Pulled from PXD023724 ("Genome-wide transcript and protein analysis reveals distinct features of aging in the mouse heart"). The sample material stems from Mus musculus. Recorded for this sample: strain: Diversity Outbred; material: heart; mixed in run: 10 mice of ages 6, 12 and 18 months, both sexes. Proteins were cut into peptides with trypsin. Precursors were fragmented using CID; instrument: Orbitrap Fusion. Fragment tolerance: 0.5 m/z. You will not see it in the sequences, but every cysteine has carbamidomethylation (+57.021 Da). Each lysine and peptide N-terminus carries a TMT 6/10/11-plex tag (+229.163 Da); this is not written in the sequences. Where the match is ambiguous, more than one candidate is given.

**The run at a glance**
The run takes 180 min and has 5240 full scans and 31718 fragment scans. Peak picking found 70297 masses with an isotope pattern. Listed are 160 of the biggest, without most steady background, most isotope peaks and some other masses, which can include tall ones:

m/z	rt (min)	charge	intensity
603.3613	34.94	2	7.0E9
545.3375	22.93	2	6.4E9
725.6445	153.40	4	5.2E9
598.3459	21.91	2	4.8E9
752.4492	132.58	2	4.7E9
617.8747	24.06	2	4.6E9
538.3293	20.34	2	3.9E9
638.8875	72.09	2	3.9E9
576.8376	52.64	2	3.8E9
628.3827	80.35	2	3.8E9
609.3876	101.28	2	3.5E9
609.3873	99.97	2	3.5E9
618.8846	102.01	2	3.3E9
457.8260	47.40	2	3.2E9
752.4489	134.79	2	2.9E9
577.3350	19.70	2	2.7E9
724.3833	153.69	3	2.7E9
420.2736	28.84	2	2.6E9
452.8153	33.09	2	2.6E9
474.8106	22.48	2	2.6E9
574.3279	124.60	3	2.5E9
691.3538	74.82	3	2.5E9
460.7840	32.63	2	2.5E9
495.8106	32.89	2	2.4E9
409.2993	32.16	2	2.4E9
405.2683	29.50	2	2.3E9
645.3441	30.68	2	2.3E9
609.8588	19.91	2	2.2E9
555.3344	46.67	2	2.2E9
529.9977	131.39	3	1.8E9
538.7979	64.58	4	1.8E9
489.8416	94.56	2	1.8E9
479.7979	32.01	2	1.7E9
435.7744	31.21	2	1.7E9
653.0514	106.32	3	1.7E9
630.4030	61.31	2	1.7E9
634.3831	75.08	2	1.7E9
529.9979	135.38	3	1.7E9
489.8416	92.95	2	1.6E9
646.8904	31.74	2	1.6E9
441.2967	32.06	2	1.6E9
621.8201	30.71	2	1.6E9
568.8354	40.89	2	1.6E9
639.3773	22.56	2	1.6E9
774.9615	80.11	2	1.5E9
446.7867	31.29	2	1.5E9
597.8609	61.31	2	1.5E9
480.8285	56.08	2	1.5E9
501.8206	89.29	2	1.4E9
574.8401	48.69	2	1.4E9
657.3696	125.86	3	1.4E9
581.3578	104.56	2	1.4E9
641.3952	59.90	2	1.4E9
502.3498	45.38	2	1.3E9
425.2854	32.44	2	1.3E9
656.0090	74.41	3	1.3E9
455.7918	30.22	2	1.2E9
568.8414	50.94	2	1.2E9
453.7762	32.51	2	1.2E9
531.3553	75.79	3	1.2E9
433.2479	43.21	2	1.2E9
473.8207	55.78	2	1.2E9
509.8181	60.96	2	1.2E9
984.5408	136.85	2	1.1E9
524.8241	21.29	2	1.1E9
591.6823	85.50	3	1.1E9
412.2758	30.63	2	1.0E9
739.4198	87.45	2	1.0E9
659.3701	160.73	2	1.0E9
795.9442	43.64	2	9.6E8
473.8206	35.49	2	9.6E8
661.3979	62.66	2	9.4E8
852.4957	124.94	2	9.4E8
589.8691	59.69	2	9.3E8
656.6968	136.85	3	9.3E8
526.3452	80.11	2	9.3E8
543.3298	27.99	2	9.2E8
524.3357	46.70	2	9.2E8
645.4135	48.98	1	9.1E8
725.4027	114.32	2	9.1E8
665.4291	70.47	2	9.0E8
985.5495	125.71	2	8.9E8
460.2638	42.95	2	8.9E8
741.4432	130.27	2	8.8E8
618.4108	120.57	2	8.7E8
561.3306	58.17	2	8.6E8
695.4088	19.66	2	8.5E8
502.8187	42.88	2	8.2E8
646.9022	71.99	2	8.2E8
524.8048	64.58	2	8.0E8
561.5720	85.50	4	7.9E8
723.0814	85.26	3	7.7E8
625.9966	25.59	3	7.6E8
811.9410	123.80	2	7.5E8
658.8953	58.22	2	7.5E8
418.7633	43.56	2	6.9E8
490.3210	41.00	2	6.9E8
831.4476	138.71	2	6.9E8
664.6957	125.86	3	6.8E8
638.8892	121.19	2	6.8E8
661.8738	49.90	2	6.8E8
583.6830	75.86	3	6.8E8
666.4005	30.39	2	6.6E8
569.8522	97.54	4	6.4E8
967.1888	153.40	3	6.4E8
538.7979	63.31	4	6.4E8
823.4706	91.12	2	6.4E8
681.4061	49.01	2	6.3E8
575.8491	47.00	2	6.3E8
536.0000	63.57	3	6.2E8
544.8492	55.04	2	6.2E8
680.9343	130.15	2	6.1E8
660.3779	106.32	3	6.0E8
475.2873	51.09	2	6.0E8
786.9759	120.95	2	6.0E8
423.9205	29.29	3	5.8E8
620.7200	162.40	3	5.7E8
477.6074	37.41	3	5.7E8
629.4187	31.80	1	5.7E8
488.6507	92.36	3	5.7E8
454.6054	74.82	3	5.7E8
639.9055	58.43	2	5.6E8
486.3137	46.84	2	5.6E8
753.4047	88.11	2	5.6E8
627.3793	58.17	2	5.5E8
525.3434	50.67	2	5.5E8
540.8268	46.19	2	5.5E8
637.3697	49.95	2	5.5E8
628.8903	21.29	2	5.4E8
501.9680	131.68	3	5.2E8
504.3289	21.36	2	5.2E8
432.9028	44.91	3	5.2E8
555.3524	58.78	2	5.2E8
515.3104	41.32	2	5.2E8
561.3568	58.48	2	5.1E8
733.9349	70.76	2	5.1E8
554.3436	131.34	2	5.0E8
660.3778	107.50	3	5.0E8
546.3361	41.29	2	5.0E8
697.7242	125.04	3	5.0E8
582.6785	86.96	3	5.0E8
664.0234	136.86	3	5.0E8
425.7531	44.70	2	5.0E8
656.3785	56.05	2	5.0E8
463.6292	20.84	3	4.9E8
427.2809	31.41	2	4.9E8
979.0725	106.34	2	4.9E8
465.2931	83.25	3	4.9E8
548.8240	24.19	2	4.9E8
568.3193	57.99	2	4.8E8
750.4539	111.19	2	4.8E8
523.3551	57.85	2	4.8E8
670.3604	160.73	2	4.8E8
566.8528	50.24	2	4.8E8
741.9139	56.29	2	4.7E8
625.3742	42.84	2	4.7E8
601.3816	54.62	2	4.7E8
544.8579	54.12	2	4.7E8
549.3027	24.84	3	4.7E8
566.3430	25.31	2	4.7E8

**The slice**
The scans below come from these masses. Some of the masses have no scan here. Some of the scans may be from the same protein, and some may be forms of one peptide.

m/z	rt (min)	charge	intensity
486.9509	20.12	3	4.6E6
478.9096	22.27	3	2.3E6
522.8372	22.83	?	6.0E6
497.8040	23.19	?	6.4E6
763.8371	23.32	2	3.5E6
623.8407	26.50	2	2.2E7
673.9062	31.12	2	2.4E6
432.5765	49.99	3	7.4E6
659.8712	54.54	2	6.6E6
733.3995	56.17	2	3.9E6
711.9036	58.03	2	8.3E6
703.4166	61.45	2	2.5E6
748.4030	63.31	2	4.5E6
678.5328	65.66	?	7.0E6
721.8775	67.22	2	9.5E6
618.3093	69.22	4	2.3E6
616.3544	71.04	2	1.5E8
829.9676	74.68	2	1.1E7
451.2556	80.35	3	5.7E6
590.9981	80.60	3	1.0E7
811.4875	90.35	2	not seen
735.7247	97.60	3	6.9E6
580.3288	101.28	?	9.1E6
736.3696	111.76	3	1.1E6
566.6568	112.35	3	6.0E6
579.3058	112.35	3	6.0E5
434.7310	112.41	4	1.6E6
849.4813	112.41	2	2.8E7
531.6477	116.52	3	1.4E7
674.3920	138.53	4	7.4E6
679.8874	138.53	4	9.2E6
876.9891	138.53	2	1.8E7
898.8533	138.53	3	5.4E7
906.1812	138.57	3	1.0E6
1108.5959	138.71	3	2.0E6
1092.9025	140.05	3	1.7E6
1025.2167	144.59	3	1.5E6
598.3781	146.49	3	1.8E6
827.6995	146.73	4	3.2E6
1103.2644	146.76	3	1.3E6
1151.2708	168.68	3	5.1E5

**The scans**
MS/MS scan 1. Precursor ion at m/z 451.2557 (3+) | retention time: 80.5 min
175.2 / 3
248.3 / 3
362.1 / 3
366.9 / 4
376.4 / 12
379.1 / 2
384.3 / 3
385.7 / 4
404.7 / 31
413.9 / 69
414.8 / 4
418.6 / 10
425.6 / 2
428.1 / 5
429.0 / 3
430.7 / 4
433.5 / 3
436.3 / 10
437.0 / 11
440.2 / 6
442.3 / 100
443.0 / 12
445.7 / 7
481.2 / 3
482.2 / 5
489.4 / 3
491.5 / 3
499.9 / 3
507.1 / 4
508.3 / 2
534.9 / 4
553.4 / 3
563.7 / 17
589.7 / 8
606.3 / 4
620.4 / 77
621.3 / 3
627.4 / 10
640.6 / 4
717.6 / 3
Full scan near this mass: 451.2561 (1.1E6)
Likeliest peptide: unidentified

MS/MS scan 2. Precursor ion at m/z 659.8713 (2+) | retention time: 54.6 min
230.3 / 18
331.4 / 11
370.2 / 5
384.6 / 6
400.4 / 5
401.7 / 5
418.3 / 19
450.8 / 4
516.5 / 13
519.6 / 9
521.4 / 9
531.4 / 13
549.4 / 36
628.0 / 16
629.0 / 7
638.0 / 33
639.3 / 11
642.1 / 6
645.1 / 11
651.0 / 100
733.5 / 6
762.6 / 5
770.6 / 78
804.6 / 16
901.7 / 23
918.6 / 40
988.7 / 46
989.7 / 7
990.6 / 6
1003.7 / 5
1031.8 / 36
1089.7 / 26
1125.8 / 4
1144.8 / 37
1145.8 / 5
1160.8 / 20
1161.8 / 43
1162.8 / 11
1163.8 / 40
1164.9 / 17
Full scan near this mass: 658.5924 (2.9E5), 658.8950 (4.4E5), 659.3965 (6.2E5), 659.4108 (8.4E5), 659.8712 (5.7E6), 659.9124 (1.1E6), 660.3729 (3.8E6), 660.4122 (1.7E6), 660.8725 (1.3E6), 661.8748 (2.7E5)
Likeliest peptide: TSMPSANIIR
Confidence: 99%
From: Bone morphogenetic protein 10 (Bmp10, Q9R229)
Matched peaks:
mz,ion
770.6,y7
901.7,y8
988.7,y9
331.4,b1
418.3,b2
549.4,b3
733.5,b5
804.6,b6
918.6,b7
1031.8,b8
1144.8,b9
400.4,b2-H2O
531.4,b3-H2O
521.4,a3
1003.7,a8
651.0,precursor-H2O²⁺
989.7,y9 M+1
1145.8,b9 M+1

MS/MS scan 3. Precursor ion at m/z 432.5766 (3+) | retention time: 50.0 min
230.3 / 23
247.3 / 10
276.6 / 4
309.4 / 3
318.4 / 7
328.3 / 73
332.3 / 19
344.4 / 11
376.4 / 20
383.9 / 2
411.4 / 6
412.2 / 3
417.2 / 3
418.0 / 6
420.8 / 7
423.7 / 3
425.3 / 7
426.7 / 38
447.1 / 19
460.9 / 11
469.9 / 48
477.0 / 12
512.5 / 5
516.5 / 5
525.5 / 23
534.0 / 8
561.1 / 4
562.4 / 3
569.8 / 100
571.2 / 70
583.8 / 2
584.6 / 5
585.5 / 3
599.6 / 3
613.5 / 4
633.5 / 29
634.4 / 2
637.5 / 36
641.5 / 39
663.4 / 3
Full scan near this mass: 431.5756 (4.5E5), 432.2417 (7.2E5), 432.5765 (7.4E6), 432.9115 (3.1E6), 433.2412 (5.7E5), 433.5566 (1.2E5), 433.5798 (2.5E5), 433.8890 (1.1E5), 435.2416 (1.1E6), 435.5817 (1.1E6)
Likeliest peptide: NPAEWAK with a sodium ion in place of a proton (+21.982 Da) (unlocalised)
Confidence: 90%
From: Serotransferrin (Tf, Q921I1)
Matched peaks:
mz,ion
376.4,y1
633.5,y3
477.0,y6²⁺
344.4,b1
512.5,b3
663.4,b4
332.3,b4²⁺
460.9,b6²⁺
426.7,precursor-H2O³⁺
634.4,y3 M+1

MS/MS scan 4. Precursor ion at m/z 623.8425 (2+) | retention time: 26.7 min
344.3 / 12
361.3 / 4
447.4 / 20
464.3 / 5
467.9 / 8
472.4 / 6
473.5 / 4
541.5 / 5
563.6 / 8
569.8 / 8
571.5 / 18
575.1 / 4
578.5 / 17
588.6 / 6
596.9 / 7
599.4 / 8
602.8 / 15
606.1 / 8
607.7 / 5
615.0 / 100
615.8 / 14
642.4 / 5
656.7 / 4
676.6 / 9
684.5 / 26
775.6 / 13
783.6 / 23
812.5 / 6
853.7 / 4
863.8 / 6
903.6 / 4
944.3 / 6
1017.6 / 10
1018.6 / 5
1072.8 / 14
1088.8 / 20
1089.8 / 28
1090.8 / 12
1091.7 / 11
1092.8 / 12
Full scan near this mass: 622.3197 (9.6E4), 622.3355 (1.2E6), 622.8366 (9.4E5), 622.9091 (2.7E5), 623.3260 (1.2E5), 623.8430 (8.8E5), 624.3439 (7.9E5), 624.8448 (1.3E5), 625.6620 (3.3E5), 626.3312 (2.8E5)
Likeliest peptide: NQVLVCER
Confidence: 99%
From: Succinate--CoA ligase [ADP-forming] subunit beta, mitochondrial (Sucla2, Q9Z2I9)
Matched peaks:
mz,ion
464.3,y3
676.6,y5
775.6,y6
903.6,y7
344.3,b1
472.4,b2
571.5,b3
684.5,b4
783.6,b5
1072.8,b7
447.4,y3-NH3
615.0,precursor-H2O²⁺

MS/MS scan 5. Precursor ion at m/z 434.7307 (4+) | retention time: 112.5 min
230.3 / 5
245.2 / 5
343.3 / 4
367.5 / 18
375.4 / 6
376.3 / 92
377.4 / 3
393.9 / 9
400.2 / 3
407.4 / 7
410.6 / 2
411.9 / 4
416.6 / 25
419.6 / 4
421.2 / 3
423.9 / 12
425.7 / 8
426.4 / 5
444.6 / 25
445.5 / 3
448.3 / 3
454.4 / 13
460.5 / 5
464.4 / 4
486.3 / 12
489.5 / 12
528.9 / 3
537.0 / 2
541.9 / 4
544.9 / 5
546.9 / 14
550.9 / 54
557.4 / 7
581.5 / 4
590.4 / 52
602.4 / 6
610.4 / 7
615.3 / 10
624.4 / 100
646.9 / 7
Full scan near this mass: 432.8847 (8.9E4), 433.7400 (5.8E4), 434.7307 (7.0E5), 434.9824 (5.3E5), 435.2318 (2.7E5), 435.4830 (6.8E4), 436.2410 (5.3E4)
Likeliest peptide: LTLSCEEFIK + a calcium ion in place of two protons (+37.947 Da) (site open)
Confidence: 90%
From: Persulfide dioxygenase ETHE1, mitochondrial (Ethe1, Q9DCM0)
Matched peaks:
mz,ion
376.3,y1
489.5,y2
546.9,y6²⁺
590.4,y7²⁺
646.9,y8²⁺
343.3,b1
557.4,b3
486.3,b6²⁺
550.9,b7²⁺
624.4,b8²⁺
426.4,b2-H2O
393.9,b5-H2O²⁺
615.3,b8-H2O²⁺
377.4,y1 M+1

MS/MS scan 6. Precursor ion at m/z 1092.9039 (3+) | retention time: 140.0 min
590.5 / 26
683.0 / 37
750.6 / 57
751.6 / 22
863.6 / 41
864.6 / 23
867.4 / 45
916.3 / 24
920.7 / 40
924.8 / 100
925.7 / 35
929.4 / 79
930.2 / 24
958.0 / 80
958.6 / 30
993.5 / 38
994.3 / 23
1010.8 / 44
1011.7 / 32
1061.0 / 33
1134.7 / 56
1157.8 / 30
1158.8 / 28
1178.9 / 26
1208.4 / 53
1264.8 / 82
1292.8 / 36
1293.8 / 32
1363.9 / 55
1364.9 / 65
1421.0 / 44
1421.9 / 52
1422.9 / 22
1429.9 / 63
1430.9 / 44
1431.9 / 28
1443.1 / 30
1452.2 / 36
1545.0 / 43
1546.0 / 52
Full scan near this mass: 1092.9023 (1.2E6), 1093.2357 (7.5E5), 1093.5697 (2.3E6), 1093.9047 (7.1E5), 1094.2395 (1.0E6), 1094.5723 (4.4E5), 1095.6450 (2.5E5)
Likeliest peptide: HVGPGVLSMANAGPNTN[Deamidated]GSQFFICTIK
Confidence: 35%
Not ruled out: HVGPGVLSMAN[Deamidated]AGPNTNGSQFFICTIK - 30%
The site of the modification is ambiguous.
From: Peptidyl-prolyl cis-trans isomerase F, mitochondrial (Ppif, Q99KR7), if the peptide is right
Matched peaks for the first candidate:
mz,ion
590.5,y3
750.6,y4
863.6,y5
1010.8,y6
1157.8,y7
1429.9,y10
1545.0,y11
929.4,y14²⁺
958.0,y15²⁺
993.5,y16²⁺
1178.9,b10
1292.8,b11
1363.9,b12
1421.0,b13
867.4,b16²⁺
924.8,b17²⁺
1061.0,b20²⁺
958.6,b8-H2O
751.6,y4 M+1
864.6,y5 M+1
1011.7,y6 M+1
1158.8,y7 M+1
1293.8,b11 M+1
1430.9,y10 M+1
1546.0,y11 M+1

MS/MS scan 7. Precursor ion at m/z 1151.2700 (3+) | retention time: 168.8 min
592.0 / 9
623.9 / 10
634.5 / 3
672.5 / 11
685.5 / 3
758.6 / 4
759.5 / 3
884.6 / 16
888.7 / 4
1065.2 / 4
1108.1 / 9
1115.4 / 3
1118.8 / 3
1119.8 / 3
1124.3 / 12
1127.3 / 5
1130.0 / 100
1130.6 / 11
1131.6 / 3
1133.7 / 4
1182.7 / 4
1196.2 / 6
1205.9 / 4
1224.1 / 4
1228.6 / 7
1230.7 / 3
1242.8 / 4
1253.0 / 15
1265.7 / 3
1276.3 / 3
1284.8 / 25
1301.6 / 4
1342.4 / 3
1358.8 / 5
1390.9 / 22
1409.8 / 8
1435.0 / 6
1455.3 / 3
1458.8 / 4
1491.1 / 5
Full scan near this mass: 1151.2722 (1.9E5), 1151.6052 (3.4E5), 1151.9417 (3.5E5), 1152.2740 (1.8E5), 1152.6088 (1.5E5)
Likeliest peptide: LEAEPDLPLVQPVFITVDPERDDVAAM[Oxidation]AR
Confidence: 90%
From: Protein SCO2 homolog, mitochondrial (Sco2, Q8VCL2)
Matched peaks:
mz,ion
634.5,y6
623.9,y11²⁺
1284.8,y23²⁺
1342.4,y24²⁺
1390.9,y25²⁺
1455.3,y26²⁺
1491.1,y27²⁺
672.5,b4
884.6,b6
1435.0,b11
1409.8,b23²⁺

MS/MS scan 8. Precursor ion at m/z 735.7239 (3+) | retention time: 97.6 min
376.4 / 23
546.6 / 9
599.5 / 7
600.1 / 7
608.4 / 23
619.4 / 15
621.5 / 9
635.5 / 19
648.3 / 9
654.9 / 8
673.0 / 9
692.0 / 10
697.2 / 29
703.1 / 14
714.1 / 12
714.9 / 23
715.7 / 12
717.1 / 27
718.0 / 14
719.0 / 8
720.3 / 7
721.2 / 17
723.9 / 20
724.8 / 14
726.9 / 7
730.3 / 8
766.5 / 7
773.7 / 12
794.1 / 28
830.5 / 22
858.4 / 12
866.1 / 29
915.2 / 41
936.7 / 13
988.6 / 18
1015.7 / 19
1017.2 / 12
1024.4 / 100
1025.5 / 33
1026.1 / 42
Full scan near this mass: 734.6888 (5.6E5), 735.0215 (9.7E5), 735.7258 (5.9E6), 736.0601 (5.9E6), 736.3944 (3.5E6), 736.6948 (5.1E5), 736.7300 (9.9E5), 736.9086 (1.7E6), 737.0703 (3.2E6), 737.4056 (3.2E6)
Likeliest peptide: FLENQEQEYVQAVK and a sodium ion in place of a proton (+21.982 Da), position not fixed by the fragments
Confidence: 90%
From: Annexin A1 (Anxa1, P10107)
Matched peaks:
mz,ion
376.4,y1
546.6,y3
773.7,y5
936.7,y6
608.4,y8²⁺
673.0,y9²⁺
794.1,y11²⁺
858.4,y12²⁺
915.2,y13²⁺
619.4,b3
635.5,b8²⁺
717.1,b9²⁺
766.5,b10²⁺
830.5,b11²⁺
866.1,b12²⁺
599.5,y8-H2O²⁺

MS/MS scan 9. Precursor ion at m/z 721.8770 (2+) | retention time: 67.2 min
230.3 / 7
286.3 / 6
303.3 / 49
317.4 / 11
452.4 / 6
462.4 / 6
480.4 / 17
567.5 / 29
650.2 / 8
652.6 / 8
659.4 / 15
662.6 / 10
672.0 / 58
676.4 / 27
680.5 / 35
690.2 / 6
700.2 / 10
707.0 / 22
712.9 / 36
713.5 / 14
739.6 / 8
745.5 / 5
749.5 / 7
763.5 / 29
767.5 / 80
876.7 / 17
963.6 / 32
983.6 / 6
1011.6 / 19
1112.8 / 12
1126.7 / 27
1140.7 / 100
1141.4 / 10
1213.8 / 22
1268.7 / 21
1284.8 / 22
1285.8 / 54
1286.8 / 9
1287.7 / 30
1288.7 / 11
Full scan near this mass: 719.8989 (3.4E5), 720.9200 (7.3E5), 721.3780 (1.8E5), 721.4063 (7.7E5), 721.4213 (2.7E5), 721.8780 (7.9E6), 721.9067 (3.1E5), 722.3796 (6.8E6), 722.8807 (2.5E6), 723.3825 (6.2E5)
Likeliest peptide: SYSLSPFEQR
Confidence: 99%
From: Cytochrome b-c1 complex subunit 8 (Uqcrq, Q9CQ69)
Matched peaks:
mz,ion
303.3,y2
676.4,y5
763.5,y6
876.7,y7
963.6,y8
1126.7,y9
317.4,b1
480.4,b2
567.5,b3
680.5,b4
767.5,b5
1011.6,b7
1140.7,b8
1268.7,b9
286.3,y2-NH3
659.4,y5-NH3
745.5,y6-H2O
462.4,b2-H2O
662.6,b4-H2O
749.5,b5-H2O
452.4,a2
652.6,a4
983.6,a7
712.9,precursor-H2O²⁺

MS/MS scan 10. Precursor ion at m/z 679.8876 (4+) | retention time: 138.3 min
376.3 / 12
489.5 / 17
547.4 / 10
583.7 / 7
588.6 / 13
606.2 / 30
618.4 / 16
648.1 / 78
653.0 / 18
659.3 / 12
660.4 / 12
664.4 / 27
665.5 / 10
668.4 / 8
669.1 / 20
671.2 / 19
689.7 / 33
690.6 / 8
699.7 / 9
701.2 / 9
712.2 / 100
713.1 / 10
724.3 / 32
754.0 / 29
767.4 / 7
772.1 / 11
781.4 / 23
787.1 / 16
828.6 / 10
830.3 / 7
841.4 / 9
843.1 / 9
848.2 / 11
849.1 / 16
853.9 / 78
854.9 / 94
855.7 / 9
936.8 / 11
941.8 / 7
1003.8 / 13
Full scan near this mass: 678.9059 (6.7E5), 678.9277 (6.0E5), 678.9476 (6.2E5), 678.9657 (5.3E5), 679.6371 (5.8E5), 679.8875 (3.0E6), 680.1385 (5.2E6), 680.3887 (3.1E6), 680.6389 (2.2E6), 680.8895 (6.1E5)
Likeliest peptide: STEAPLIIRPDSGNPLDTVLK, carrying a sodium ion in place of a proton (+21.982 Da) at an undetermined site
Confidence: 90%
From: Nicotinamide phosphoribosyltransferase (Nampt, Q99KQ4)
Matched peaks:
mz,ion
376.3,y1
489.5,y2
588.6,y3
689.7,y4
648.1,y10²⁺
754.0,y12²⁺
668.4,y16³⁺
724.3,y18³⁺
767.4,y19³⁺
547.4,b3
618.4,b4
828.6,b6
941.8,b7
606.2,b9²⁺
712.2,b11²⁺
841.4,b14²⁺
690.6,y4 M+1

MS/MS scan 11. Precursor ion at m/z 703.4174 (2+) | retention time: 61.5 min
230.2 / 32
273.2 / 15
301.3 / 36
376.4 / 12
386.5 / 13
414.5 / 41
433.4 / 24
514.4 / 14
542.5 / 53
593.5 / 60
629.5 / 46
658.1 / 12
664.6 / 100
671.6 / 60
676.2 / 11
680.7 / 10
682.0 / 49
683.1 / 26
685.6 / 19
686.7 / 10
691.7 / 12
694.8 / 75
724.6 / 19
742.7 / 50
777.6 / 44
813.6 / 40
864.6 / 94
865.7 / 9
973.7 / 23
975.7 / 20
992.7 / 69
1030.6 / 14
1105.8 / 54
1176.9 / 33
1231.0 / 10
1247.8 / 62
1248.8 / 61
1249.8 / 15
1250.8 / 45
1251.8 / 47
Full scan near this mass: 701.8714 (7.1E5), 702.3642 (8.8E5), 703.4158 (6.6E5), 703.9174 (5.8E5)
Likeliest peptide: ALQSLACGK
Confidence: 99%
From: Cullin-3 (Cul3, Q9JLV5)
Matched peaks:
mz,ion
376.4,y1
433.4,y2
593.5,y3
664.6,y4
777.6,y5
864.6,y6
992.7,y7
1105.8,y8
301.3,b1
414.5,b2
542.5,b3
629.5,b4
742.7,b5
813.6,b6
973.7,b7
1030.6,b8
975.7,y7-NH3
724.6,b5-H2O
273.2,a1
386.5,a2
514.4,a3
694.8,precursor-H2O²⁺
865.7,y6 M+1

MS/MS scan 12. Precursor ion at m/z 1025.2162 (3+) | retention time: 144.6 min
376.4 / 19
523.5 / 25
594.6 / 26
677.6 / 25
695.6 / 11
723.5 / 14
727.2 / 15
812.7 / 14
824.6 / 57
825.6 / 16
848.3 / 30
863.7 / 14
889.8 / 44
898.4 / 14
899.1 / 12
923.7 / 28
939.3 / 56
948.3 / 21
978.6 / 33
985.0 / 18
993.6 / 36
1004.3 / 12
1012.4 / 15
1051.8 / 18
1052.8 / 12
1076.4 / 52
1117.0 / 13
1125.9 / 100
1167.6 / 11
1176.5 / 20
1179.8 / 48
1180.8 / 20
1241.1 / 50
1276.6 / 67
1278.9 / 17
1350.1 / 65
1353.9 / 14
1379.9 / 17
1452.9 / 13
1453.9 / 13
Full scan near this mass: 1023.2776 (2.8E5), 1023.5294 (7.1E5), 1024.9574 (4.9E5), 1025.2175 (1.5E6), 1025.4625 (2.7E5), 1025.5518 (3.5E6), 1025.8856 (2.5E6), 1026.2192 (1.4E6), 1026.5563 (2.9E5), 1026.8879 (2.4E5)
Likeliest peptide: LHGGTPAN[Deamidated]FLDVGGGATVQQVTEAFK
Confidence: 90%
From: Succinate--CoA ligase [ADP-forming] subunit beta, mitochondrial (Sucla2, Q9Z2I9)
Matched peaks:
mz,ion
376.4,y1
523.5,y2
594.6,y3
723.5,y4
824.6,y5
923.7,y6
1051.8,y7
1179.8,y8
1278.9,y9
1379.9,y10
695.6,b5
863.7,b7
978.6,b8
1353.9,b11
1452.9,b12
727.2,b12²⁺
812.7,b15²⁺
848.3,b16²⁺
898.4,b17²⁺
948.3,b18²⁺
1012.4,b19²⁺
1076.4,b20²⁺
1125.9,b21²⁺
1176.5,b22²⁺
1276.6,b24²⁺
1350.1,b25²⁺
889.8,b17-H2O²⁺
939.3,b18-H2O²⁺
1117.0,b21-H2O²⁺
677.6,b11²⁺ or b5-H2O
1241.1,y22²⁺ or b23²⁺
825.6,y5 M+1
1052.8,y7 M+1
1180.8,y8 M+1
1453.9,b12 M+1

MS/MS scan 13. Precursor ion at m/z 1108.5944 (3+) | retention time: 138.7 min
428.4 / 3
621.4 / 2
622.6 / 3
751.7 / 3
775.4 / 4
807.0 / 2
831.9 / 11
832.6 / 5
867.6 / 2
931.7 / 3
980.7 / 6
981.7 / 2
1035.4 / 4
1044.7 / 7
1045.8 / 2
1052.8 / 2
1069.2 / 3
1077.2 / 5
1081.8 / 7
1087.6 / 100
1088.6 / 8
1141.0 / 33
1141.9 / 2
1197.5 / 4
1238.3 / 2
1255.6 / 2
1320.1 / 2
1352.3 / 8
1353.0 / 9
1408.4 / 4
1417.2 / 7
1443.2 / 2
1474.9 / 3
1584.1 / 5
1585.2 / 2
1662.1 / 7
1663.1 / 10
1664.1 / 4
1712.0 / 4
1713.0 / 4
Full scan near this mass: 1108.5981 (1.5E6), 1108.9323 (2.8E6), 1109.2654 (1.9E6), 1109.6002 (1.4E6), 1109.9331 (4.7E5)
Likeliest peptide: M[Oxidation]DEPNVIPNKPYTEEELVEFVK
Confidence: 99%
From: Calsequestrin-2 (Casq2, O09161)
Matched peaks:
mz,ion
622.6,y3
751.7,y4
1712.0,y12
1035.4,y13²⁺
1141.0,y15²⁺
1197.5,y16²⁺
831.9,y17³⁺
621.4,b3
931.7,b6
1044.7,b7
807.0,b10²⁺
1045.8,b7 M+1
1713.0,y12 M+1

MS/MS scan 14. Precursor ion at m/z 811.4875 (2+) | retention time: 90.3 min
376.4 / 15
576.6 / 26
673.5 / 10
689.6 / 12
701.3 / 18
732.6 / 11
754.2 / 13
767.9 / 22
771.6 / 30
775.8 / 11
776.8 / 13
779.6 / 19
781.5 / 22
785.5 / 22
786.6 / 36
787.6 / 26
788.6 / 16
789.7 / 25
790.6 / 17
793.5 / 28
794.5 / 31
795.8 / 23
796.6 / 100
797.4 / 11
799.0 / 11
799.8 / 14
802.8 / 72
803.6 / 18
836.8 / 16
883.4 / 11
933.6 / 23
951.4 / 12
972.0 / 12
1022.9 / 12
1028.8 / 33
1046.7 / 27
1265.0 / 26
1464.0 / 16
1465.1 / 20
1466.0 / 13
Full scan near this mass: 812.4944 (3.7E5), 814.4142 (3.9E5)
Likeliest peptide: QGGSNIFITVK
Confidence: 99%
From: Sodium channel protein type 7 subunit alpha (Scn7a, B1AYL1)
Matched peaks:
mz,ion
376.4,y1
576.6,y3
689.6,y4
836.8,y5
1265.0,y10
673.5,b5
786.6,b6
933.6,b7
1046.7,b8
1028.8,b8-H2O
802.8,precursor-H2O²⁺

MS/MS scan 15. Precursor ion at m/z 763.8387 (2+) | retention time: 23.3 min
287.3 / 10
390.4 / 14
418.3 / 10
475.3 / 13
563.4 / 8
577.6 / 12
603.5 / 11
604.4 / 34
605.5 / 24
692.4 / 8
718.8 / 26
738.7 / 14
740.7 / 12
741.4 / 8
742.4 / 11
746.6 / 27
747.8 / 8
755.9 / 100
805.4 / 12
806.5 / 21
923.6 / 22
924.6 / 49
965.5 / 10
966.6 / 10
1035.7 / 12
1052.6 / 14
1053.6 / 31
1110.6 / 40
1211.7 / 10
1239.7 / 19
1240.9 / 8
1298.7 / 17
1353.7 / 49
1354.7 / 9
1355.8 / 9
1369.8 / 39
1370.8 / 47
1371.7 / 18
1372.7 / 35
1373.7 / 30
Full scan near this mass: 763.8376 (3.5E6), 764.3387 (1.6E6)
Likeliest peptide: GMGESNCSWNR
Confidence: 90%
From: Arginine-hydroxylase NDUFAF5, mitochondrial (Ndufaf5, A2APY7)
Matched peaks:
mz,ion
923.6,y7
287.3,b1
418.3,b2
604.4,b4
805.4,b6
965.5,b7
390.4,a2
475.3,y3 or b3
1052.6,y8 or b8

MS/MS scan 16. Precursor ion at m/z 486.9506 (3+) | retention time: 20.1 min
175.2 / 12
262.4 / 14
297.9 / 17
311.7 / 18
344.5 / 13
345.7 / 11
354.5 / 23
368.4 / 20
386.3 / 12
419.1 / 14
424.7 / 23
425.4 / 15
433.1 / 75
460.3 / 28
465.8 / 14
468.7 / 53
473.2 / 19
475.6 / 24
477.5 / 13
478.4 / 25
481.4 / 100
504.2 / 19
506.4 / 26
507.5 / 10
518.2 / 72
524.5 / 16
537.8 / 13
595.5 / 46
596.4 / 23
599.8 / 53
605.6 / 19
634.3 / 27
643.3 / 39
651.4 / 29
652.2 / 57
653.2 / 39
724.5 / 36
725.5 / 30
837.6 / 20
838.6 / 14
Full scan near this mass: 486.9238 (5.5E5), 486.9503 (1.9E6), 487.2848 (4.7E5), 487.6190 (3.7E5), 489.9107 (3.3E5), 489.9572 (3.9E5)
Likeliest peptide: RHVIEAVYSR
Confidence: 99%
From: Protein phosphatase 1B (Ppm1b, Q99NF7)
Matched peaks:
mz,ion
175.2,y1
425.4,y3
524.5,y4
595.5,y5
724.5,y6
837.6,y7
537.8,y9²⁺
386.3,b1
311.7,b3²⁺
368.4,b4²⁺
433.1,b5²⁺
518.2,b7²⁺
599.8,b8²⁺
643.3,b9²⁺
605.6,b3-NH3
262.4,y2 or b2²⁺
468.7,b6²⁺ or y8²⁺
506.4,b2-NH3 or y4-H2O
481.4,precursor-H2O³⁺
596.4,y5 M+1

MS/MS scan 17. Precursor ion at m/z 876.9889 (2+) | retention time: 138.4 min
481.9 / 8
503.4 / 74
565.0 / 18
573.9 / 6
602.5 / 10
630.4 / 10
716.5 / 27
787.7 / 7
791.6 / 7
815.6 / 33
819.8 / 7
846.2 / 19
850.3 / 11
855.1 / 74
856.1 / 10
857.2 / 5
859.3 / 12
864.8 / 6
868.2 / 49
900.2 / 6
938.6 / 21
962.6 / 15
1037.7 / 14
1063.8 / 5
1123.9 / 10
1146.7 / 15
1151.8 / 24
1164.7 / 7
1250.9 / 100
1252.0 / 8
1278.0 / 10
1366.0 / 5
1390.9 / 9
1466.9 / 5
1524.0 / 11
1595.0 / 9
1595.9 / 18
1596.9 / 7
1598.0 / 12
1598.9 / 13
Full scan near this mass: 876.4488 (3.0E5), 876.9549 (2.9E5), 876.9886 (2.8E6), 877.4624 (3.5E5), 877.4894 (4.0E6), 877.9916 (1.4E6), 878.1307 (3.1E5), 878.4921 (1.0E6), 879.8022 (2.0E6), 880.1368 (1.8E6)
Likeliest peptide: GTDVNVFTTILTSR
Confidence: 99%
From: Annexin A1 (Anxa1, P10107)
Matched peaks:
mz,ion
791.6,y7
938.6,y8
1037.7,y9
1151.8,y10
1250.9,y11
1366.0,y12
1466.9,y13
503.4,b3
602.5,b4
716.5,b5
815.6,b6
962.6,b7
1063.8,b8
1164.7,b9
1278.0,b10
1390.9,b11
1146.7,b9-H2O
787.7,a6
868.2,precursor-H2O²⁺
1252.0,y11 M+1

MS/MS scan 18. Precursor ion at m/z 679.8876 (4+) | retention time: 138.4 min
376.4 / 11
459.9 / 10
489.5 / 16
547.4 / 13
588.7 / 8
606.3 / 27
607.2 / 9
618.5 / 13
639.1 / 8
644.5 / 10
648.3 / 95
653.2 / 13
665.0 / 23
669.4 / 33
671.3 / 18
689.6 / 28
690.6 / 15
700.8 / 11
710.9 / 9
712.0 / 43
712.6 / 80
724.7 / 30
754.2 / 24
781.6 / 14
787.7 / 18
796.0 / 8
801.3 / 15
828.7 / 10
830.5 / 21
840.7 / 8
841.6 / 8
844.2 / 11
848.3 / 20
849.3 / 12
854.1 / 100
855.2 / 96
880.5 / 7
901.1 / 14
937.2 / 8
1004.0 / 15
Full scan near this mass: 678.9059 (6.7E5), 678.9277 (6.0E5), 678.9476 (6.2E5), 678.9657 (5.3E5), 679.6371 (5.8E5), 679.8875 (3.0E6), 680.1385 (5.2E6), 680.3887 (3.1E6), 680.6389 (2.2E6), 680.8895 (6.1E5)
Same precursor as scan 10 and at about the same time. Shared peaks include scan 10's b9²⁺, b11²⁺, y1, y2, y3, y4, y10²⁺ and y12²⁺.
Likeliest peptide: STEAPLIIRPDSGNPLDTVLK plus a sodium ion in place of a proton (+21.982 Da), site not determined
Confidence: 90%
From: Nicotinamide phosphoribosyltransferase (Nampt, Q99KQ4)
Matched peaks:
mz,ion
376.4,y1
489.5,y2
588.7,y3
689.6,y4
648.3,y10²⁺
754.2,y12²⁺
700.8,y17³⁺
547.4,b3
618.5,b4
828.7,b6
606.3,b9²⁺
712.0,b11²⁺
639.1,y10-H2O²⁺
937.2,b16-H2O²⁺
690.6,y4 M+1

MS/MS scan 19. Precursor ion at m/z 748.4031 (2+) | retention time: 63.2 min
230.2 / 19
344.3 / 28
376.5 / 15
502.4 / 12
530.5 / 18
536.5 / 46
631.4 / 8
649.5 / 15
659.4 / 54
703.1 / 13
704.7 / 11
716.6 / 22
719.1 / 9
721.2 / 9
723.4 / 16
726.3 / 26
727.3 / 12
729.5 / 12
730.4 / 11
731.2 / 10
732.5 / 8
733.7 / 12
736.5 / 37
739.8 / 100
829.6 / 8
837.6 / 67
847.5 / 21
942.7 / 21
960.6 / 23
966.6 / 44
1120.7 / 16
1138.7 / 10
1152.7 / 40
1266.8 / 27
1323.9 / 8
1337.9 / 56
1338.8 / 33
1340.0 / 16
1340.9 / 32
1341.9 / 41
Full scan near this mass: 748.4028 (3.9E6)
Likeliest peptide: NWETSICK
Confidence: 99%
From: Dehydrogenase/reductase SDR family member 7C (Dhrs7c, Q8CHS7)
Matched peaks:
mz,ion
376.5,y1
536.5,y2
649.5,y3
736.5,y4
837.6,y5
966.6,y6
1152.7,y7
344.3,b1
530.5,b2
659.4,b3
847.5,b5
960.6,b6
1120.7,b7
829.6,b5-H2O
502.4,a2
631.4,a3
732.5,a4
739.8,precursor-H2O²⁺

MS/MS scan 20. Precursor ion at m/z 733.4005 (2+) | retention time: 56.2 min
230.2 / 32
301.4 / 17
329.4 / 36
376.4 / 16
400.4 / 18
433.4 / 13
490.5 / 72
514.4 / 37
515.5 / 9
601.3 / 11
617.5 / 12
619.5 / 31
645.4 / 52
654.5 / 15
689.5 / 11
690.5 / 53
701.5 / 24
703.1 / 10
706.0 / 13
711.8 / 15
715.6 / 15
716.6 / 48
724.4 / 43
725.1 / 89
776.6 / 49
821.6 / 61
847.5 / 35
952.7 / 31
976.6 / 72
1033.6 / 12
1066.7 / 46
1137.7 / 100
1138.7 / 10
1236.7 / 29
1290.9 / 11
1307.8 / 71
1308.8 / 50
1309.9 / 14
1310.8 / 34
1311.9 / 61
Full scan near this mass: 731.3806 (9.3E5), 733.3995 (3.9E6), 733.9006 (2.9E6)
Likeliest peptide: VANMMAEGGK
Confidence: 99%
From: Phospholipase B-like 1 (Plbd1, Q8VCI0)
Matched peaks:
mz,ion
376.4,y1
433.4,y2
490.5,y3
619.5,y4
690.5,y5
821.6,y6
952.7,y7
1066.7,y8
1137.7,y9
329.4,b1
400.4,b2
514.4,b3
645.4,b4
776.6,b5
847.5,b6
976.6,b7
1033.6,b8
301.4,a1
617.5,a4
724.4,precursor-H2O²⁺
515.5,b3 M+1
1138.7,y9 M+1

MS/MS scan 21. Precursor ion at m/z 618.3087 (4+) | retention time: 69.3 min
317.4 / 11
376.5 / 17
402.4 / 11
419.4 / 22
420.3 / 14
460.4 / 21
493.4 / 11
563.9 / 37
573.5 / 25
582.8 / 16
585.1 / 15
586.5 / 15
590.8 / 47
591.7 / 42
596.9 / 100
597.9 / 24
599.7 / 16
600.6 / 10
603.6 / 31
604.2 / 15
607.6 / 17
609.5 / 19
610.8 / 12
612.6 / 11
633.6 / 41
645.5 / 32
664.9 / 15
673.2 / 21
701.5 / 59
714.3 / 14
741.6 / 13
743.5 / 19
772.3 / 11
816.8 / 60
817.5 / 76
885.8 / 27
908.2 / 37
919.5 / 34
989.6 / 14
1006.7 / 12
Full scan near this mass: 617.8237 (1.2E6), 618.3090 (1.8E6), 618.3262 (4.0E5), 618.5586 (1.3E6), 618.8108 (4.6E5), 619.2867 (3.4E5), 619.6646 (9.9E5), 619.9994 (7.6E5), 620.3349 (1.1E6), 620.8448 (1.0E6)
Likeliest peptide: DQIDCQHYPVFHQLEGVR
Confidence: 99%
From: Phenylalanine--tRNA ligase, mitochondrial (Fars2, Q99M01)
Matched peaks:
mz,ion
460.4,y4
573.5,y5
701.5,y6
493.4,y8²⁺
673.2,y11²⁺
741.6,y12²⁺
586.5,b3
989.6,b6
563.9,b7²⁺
645.5,b8²⁺
743.5,b10²⁺
816.8,b11²⁺
633.6,b13³⁺
714.3,b15³⁺
317.4,a1
590.8,y14³⁺ or b12³⁺
885.8,y14²⁺ or b12²⁺

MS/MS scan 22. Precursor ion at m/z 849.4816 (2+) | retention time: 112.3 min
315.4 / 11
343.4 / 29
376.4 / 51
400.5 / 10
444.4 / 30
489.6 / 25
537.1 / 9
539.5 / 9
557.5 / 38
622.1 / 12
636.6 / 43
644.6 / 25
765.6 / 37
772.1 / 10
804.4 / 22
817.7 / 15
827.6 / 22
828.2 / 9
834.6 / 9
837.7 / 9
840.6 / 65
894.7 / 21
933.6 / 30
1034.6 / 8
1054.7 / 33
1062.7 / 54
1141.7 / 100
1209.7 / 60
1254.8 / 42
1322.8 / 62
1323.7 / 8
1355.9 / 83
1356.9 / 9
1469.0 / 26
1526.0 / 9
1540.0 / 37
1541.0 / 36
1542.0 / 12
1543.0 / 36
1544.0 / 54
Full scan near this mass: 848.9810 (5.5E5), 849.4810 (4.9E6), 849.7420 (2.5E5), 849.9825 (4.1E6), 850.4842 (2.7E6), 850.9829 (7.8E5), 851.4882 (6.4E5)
Compared with scan 5, this peptide measures about 37.95 Da lighter. Recurring here: scan 5's b1, b3, y1 and y2.
Likeliest peptide: LTLSCEEFIK
Confidence: 99%
From: Persulfide dioxygenase ETHE1, mitochondrial (Ethe1, Q9DCM0)
Matched peaks:
mz,ion
376.4,y1
489.6,y2
636.6,y3
765.6,y4
894.7,y5
1054.7,y6
1141.7,y7
1254.8,y8
1355.9,y9
343.4,b1
444.4,b2
557.5,b3
644.6,b4
933.6,b6
1062.7,b7
1209.7,b8
1322.8,b9
539.5,b3-H2O
315.4,a1
840.6,precursor-H2O²⁺
1323.7,b9 M+1
1356.9,y9 M+1

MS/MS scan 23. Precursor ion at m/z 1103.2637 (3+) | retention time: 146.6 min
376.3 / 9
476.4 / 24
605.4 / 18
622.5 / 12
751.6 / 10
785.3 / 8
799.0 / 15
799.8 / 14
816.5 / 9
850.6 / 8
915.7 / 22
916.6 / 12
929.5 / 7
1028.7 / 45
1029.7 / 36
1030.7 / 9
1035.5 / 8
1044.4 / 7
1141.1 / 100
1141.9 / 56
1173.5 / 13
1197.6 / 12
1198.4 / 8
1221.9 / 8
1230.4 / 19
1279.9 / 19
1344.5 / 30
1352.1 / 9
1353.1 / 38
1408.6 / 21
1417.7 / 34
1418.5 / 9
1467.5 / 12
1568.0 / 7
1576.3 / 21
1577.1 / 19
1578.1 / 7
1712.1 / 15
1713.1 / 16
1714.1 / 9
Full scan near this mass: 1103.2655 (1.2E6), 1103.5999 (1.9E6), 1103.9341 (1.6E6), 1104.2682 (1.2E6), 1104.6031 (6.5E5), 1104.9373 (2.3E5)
Compared with scan 13, the neutral mass is about 15.99 Da lighter. Recurring here: that scan's y3, y4, y12, y15²⁺ and y16²⁺. Moved by the same mass: scan 13's b3 to 605.4, b6 to 915.7, b7 to 1028.7.
Likeliest peptide: MDEPNVIPNKPYTEEELVEFVK
Confidence: 99%
From: Calsequestrin-2 (Casq2, O09161)
Matched peaks:
mz,ion
376.3,y1
622.5,y3
751.6,y4
850.6,y5
1221.9,y8
1712.1,y12
1141.1,y15²⁺
1197.6,y16²⁺
476.4,b2
605.4,b3
816.5,b5
915.7,b6
1028.7,b7
929.5,b12²⁺
1044.4,b14²⁺
1173.5,b16²⁺
1417.7,b20²⁺
1035.5,y13²⁺ or b14-H2O²⁺
916.6,b6 M+1
1029.7,b7 M+1
1713.1,y12 M+1

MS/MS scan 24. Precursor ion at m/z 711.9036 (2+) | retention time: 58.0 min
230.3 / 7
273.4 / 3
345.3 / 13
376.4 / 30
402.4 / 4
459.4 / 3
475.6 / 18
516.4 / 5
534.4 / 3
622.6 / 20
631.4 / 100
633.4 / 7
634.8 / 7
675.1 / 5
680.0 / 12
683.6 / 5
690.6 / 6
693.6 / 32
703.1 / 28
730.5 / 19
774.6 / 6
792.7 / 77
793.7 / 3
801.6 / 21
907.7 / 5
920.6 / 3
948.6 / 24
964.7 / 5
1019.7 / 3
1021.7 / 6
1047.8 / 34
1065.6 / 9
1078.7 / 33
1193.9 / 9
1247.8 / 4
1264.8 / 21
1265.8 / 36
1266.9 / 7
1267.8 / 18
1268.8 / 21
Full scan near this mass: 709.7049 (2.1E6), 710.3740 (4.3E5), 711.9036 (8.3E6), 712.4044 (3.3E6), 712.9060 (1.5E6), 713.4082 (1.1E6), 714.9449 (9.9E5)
Likeliest peptide: DGGGDVAFVK
Confidence: 99%
From: Serotransferrin (Tf, Q921I1)
Matched peaks:
mz,ion
376.4,y1
475.6,y2
622.6,y3
693.6,y4
792.7,y5
907.7,y6
964.7,y7
1021.7,y8
1078.7,y9
345.3,b1
402.4,b2
459.4,b3
516.4,b4
631.4,b5
730.5,b6
801.6,b7
948.6,b8
1047.8,b9
774.6,y5-H2O
920.6,a8
1019.7,a9
703.1,precursor-H2O²⁺
793.7,y5 M+1

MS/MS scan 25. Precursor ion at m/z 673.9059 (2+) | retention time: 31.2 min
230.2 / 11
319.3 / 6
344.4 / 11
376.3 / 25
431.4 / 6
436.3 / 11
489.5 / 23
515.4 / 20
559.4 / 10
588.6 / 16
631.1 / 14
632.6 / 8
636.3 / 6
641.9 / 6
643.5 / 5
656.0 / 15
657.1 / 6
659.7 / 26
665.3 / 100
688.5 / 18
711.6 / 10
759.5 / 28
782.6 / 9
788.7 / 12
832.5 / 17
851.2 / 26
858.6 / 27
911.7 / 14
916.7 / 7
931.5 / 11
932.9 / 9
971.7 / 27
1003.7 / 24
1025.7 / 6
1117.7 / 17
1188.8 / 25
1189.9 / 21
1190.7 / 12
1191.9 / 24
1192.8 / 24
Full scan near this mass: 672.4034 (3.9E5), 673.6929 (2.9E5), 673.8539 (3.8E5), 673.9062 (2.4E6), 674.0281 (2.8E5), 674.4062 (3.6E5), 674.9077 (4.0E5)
Likeliest peptide: NSQEAVLK
Confidence: 99%
From: Tyrosine-protein kinase Fer (Fer, P70451)
Matched peaks:
mz,ion
376.3,y1
489.5,y2
588.6,y3
659.7,y4
788.7,y5
916.7,y6
1003.7,y7
344.4,b1
431.4,b2
559.4,b3
688.5,b4
759.5,b5
858.6,b6
971.7,b7
665.3,precursor-H2O²⁺

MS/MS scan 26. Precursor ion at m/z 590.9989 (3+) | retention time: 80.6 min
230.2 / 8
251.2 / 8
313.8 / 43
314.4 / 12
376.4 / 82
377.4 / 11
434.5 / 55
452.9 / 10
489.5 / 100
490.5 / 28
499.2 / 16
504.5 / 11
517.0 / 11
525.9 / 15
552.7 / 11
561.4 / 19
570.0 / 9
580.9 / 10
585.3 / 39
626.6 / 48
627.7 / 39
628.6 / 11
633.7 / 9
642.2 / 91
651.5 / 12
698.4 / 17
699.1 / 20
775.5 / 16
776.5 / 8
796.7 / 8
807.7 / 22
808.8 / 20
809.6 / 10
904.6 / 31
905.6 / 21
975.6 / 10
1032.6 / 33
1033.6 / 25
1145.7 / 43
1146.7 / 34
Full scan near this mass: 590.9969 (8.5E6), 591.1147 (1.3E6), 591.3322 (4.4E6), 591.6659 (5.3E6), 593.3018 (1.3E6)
Likeliest peptide: ETWEEAGLHLK
Confidence: 99%
From: Nucleotide triphosphate diphosphatase NUDT15 (Nudt15, Q8BG93)
Matched peaks:
mz,ion
376.4,y1
489.5,y2
626.6,y3
313.8,y3²⁺
796.7,y5
434.5,y6²⁺
499.2,y7²⁺
775.5,b4
904.6,b5
452.9,b5²⁺
975.6,b6
1032.6,b7
517.0,b7²⁺
1145.7,b8
642.2,b9²⁺
698.4,b10²⁺
585.3,precursor-H2O³⁺
377.4,y1 M+1
490.5,y2 M+1
776.5,b4 M+1
905.6,b5 M+1
1033.6,b7 M+1
1146.7,b8 M+1

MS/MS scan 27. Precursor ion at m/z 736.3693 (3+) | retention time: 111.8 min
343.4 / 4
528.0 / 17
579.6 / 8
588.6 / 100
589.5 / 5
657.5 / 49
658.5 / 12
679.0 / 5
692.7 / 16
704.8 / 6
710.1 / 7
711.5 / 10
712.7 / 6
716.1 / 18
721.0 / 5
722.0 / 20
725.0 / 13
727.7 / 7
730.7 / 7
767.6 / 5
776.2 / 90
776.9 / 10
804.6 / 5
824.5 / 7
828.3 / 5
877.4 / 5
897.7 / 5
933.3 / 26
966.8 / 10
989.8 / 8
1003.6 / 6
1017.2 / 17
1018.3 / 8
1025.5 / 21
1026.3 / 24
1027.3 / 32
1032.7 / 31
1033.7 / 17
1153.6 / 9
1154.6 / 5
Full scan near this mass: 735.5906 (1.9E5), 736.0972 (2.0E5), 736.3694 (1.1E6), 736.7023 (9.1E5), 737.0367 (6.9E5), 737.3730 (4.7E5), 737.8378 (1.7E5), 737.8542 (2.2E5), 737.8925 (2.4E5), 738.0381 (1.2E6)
Likeliest peptide: LAQDFLDSQNLSAYNTR and a sodium ion in place of a proton (+21.982 Da), position not fixed by the fragments
Confidence: 40%
From: Dipeptidyl peptidase 3 (Dpp3, Q99KK7), if the peptide is right
Matched peaks:
mz,ion
711.5,y6
824.5,y7
1153.6,y10
776.2,y13²⁺
897.7,y15²⁺
933.3,y16²⁺
343.4,b1
657.5,b4
804.6,b5
528.0,b7²⁺
692.7,b10²⁺
828.3,b13²⁺
966.8,b15²⁺
1017.2,b16²⁺
730.7,precursor-H2O³⁺
658.5,b4 M+1
1154.6,y10 M+1

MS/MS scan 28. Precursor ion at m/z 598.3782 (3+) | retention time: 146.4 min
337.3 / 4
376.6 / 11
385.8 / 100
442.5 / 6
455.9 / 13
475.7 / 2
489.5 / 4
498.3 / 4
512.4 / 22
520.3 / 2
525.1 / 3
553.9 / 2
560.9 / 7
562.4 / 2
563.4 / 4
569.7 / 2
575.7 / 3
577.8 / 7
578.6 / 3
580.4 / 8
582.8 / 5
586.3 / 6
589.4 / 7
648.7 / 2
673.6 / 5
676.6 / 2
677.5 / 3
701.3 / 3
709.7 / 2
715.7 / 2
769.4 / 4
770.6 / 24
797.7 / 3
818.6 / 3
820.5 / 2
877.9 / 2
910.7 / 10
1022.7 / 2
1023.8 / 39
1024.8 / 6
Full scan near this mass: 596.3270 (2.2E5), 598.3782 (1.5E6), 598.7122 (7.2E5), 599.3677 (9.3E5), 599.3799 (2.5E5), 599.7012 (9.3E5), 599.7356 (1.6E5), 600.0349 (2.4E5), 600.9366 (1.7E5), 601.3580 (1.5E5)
Likeliest peptide: IDEPILLPPSIK
Confidence: 95%
From: Protein phosphatase Mn(2+)-dependent 1K (Ppm1k, Q8BXN7)
Matched peaks:
mz,ion
489.5,y2
673.6,y4
770.6,y5
385.8,y5²⁺
442.5,y6²⁺
797.7,b5
910.7,b6
455.9,b6²⁺
1023.8,b7
512.4,b7²⁺
560.9,b8²⁺
709.7,b11²⁺
1024.8,b7 M+1

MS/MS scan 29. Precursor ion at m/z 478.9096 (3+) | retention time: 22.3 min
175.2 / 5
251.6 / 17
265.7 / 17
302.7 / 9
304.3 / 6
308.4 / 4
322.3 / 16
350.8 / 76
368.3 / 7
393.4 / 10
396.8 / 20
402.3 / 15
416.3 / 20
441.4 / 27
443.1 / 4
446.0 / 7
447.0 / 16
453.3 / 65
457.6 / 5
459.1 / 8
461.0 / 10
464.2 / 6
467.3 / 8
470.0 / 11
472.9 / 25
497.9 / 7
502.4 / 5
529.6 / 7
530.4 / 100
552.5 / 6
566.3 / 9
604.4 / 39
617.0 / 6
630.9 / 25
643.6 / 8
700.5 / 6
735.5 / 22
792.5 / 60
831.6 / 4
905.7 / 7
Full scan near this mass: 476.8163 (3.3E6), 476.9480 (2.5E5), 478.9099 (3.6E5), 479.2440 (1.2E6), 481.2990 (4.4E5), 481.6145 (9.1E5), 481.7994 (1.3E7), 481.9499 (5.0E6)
Likeliest peptide: YHLGMYHER
Confidence: 99%
From: 2-oxoglutarate dehydrogenase-like, mitochondrial (Ogdhl, E9Q7L0)
Matched peaks:
mz,ion
175.2,y1
304.3,y2
441.4,y3
604.4,y4
735.5,y5
368.3,y5²⁺
792.5,y6
396.8,y6²⁺
453.3,y7²⁺
393.4,b1
530.4,b2
265.7,b2²⁺
643.6,b3
322.3,b3²⁺
700.5,b4
350.8,b4²⁺
831.6,b5
416.3,b5²⁺
497.9,b6²⁺
566.3,b7²⁺
630.9,b8²⁺
502.4,a2
302.7,y4²⁺ or y7³⁺
472.9,precursor-H2O³⁺

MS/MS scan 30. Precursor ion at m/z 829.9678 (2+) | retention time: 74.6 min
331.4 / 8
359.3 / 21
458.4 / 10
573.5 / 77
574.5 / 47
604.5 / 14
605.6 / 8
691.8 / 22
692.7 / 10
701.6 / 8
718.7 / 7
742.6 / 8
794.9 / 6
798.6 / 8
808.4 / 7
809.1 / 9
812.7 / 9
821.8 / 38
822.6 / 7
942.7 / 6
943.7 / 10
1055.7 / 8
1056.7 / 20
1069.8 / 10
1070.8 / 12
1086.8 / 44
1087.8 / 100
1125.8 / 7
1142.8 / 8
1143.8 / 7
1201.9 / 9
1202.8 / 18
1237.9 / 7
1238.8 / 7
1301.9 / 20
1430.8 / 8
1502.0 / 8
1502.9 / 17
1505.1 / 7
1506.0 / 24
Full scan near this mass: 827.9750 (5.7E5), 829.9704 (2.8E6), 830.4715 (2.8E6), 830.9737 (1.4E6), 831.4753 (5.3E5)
Likeliest peptide: EVDQQLLSIQTR
Confidence: 99%
From: Tubulin beta-1 chain (Tubb1, A2AQ07)
Matched peaks:
mz,ion
604.5,y5
1086.8,y9
1201.9,y10
359.3,b1
458.4,b2
573.5,b3
701.6,b4
942.7,b6
1055.7,b7
1142.8,b8
1069.8,y9-NH3
1125.8,b8-NH3
1237.9,b9-H2O
1238.8,b9-NH3
331.4,a1
812.7,y7-H2O or b5-NH3

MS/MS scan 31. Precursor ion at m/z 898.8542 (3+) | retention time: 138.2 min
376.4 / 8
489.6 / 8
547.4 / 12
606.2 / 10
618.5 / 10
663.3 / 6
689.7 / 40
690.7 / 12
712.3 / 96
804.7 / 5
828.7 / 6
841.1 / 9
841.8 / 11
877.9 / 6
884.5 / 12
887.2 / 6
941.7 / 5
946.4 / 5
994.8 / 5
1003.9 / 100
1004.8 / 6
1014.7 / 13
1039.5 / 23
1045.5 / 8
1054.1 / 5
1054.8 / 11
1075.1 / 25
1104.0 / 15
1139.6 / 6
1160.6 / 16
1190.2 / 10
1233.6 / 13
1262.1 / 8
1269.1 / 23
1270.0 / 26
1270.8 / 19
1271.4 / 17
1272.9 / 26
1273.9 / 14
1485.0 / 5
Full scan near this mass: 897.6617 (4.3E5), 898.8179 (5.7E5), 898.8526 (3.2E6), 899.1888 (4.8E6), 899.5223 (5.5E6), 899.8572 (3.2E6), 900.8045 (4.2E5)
Against scan 10, the neutral mass is about 21.98 Da lighter. Recurring here: that scan's b6, b7, b9²⁺, b11²⁺, b14²⁺, y1, y2 and y4.
Likeliest peptide: STEAPLIIRPDSGNPLDTVLK
Confidence: 99%
From: Nicotinamide phosphoribosyltransferase (Nampt, Q99KQ4)
Matched peaks:
mz,ion
376.4,y1
489.6,y2
689.7,y4
804.7,y5
1014.7,y7
1272.9,y10
1485.0,y12
877.9,y14²⁺
1039.5,y17²⁺
1075.1,y18²⁺
1139.6,y19²⁺
547.4,b3
618.5,b4
828.7,b6
941.7,b7
1054.8,b8
606.2,b9²⁺
712.3,b11²⁺
841.1,b14²⁺
946.4,b16²⁺
1003.9,b17²⁺
1054.1,b18²⁺
1104.0,b19²⁺
1160.6,b20²⁺
994.8,b17-H2O²⁺
690.7,y4 M+1
1273.9,y10 M+1

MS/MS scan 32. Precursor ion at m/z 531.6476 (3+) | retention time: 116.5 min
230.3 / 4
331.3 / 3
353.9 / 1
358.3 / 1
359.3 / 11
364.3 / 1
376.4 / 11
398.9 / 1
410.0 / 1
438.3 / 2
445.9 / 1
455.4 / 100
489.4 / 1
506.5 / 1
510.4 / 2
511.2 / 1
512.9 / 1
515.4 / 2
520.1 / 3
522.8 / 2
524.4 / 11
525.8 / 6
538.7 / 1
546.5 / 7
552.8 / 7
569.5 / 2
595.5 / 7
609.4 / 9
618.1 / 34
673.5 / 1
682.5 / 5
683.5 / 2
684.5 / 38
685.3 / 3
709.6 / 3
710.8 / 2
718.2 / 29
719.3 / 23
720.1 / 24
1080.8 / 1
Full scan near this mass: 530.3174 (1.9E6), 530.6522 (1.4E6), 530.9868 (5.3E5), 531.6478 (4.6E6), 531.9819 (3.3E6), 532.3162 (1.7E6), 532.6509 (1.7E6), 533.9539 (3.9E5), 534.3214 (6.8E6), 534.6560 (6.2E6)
Likeliest peptide: EPIDIVEGIK and a sodium ion in place of a proton (+21.982 Da), position not fixed by the fragments
Confidence: 90%
From: Succinate--CoA ligase [ADP-forming] subunit beta, mitochondrial (Sucla2, Q9Z2I9)
Matched peaks:
mz,ion
376.4,y1
546.5,y3
455.4,y6²⁺
618.1,y9²⁺
359.3,b1
684.5,b4
524.4,b7²⁺
552.8,b8²⁺
331.3,a1
525.8,precursor-H2O³⁺
685.3,b4 M+1

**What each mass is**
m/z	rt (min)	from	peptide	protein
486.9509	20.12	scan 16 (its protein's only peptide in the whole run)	RHVIEAVYSR	Ppm1b (rests on one peptide)
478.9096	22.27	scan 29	YHLGMYHER	Ogdhl
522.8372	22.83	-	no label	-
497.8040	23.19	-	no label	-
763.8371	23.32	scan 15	GMGESNCSWNR	Ndufaf5
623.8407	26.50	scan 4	NQVLVCER	Sucla2
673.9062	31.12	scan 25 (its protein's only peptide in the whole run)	NSQEAVLK	Fer (rests on one peptide)
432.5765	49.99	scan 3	NPAEWAK and a sodium ion in place of a proton (+21.982 Da), position not fixed by the fragments	Tf
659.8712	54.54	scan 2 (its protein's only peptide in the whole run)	TSMPSANIIR	Bmp10 (rests on one peptide)
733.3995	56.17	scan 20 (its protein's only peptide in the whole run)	VANMMAEGGK	Plbd1 (rests on one peptide)
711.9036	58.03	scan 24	DGGGDVAFVK	Tf
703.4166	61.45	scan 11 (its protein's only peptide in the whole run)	ALQSLACGK	Cul3 (rests on one peptide)
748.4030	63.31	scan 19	NWETSICK	Dhrs7c
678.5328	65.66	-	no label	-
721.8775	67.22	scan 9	SYSLSPFEQR	Uqcrq
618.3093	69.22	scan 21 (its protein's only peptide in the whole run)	DQIDCQHYPVFHQLEGVR	Fars2 (rests on one peptide)
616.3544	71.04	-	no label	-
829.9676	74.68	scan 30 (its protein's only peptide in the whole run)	EVDQQLLSIQTR	Tubb1 (rests on one peptide)
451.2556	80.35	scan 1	no label	-
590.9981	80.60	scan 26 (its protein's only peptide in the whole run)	ETWEEAGLHLK	Nudt15 (rests on one peptide)
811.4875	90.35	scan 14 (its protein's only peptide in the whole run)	QGGSNIFITVK	Scn7a (rests on one peptide)
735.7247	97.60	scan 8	FLENQEQEYVQAVK and a sodium ion in place of a proton (+21.982 Da), position not fixed by the fragments	Anxa1
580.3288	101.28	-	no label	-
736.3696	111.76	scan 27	LAQDFLDSQNLSAYNTR plus a sodium ion in place of a proton (+21.982 Da), site not determined (only a guess)	Dpp3, if the peptide is right
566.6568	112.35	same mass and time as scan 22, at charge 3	LTLSCEEFIK	Ethe1
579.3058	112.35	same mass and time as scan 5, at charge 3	LTLSCEEFIK + a calcium ion in place of two protons (+37.947 Da) (site open)	Ethe1
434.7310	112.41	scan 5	LTLSCEEFIK and a calcium ion in place of two protons (+37.947 Da), position not fixed by the fragments	Ethe1
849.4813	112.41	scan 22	LTLSCEEFIK	Ethe1
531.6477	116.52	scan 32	EPIDIVEGIK plus a sodium ion in place of a proton (+21.982 Da), site not determined	Sucla2
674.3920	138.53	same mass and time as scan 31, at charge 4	STEAPLIIRPDSGNPLDTVLK	Nampt
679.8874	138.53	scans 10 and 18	STEAPLIIRPDSGNPLDTVLK plus a sodium ion in place of a proton (+21.982 Da), site not determined	Nampt
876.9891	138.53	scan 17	GTDVNVFTTILTSR	Anxa1
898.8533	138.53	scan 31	STEAPLIIRPDSGNPLDTVLK	Nampt
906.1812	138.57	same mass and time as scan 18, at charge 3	STEAPLIIRPDSGNPLDTVLK plus a sodium ion in place of a proton (+21.982 Da), site not determined	Nampt
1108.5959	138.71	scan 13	M[Oxidation]DEPNVIPNKPYTEEELVEFVK	Casq2
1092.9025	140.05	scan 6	HVGPGVLSMANAGPNTN[Deamidated]GSQFFICTIK (only a guess)	Ppif, if the peptide is right
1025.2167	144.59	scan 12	LHGGTPAN[Deamidated]FLDVGGGATVQQVTEAFK	Sucla2
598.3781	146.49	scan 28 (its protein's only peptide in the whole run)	IDEPILLPPSIK	Ppm1k (rests on one peptide)
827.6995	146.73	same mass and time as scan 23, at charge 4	MDEPNVIPNKPYTEEELVEFVK	Casq2
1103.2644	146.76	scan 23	MDEPNVIPNKPYTEEELVEFVK	Casq2
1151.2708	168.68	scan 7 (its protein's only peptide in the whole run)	LEAEPDLPLVQPVFITVDPERDDVAAM[Oxidation]AR	Sco2 (rests on one peptide)

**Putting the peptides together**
- Scans 3 and 24: 2 peptides of Serotransferrin (Tf, Q921I1). These scans cover residues 216-225 and 566-572 of its 697 residues.
- Scans 4, 12 and 32: 3 peptides of Succinate--CoA ligase [ADP-forming] subunit beta, mitochondrial (Sucla2, Q9Z2I9). These scans cover residues 153-160, 206-215 and 337-362 of its 463 residues.
- Scans 8 and 17: 2 peptides of Annexin A1 (Anxa1, P10107). These scans cover residues 13-26 and 215-228 of its 346 residues.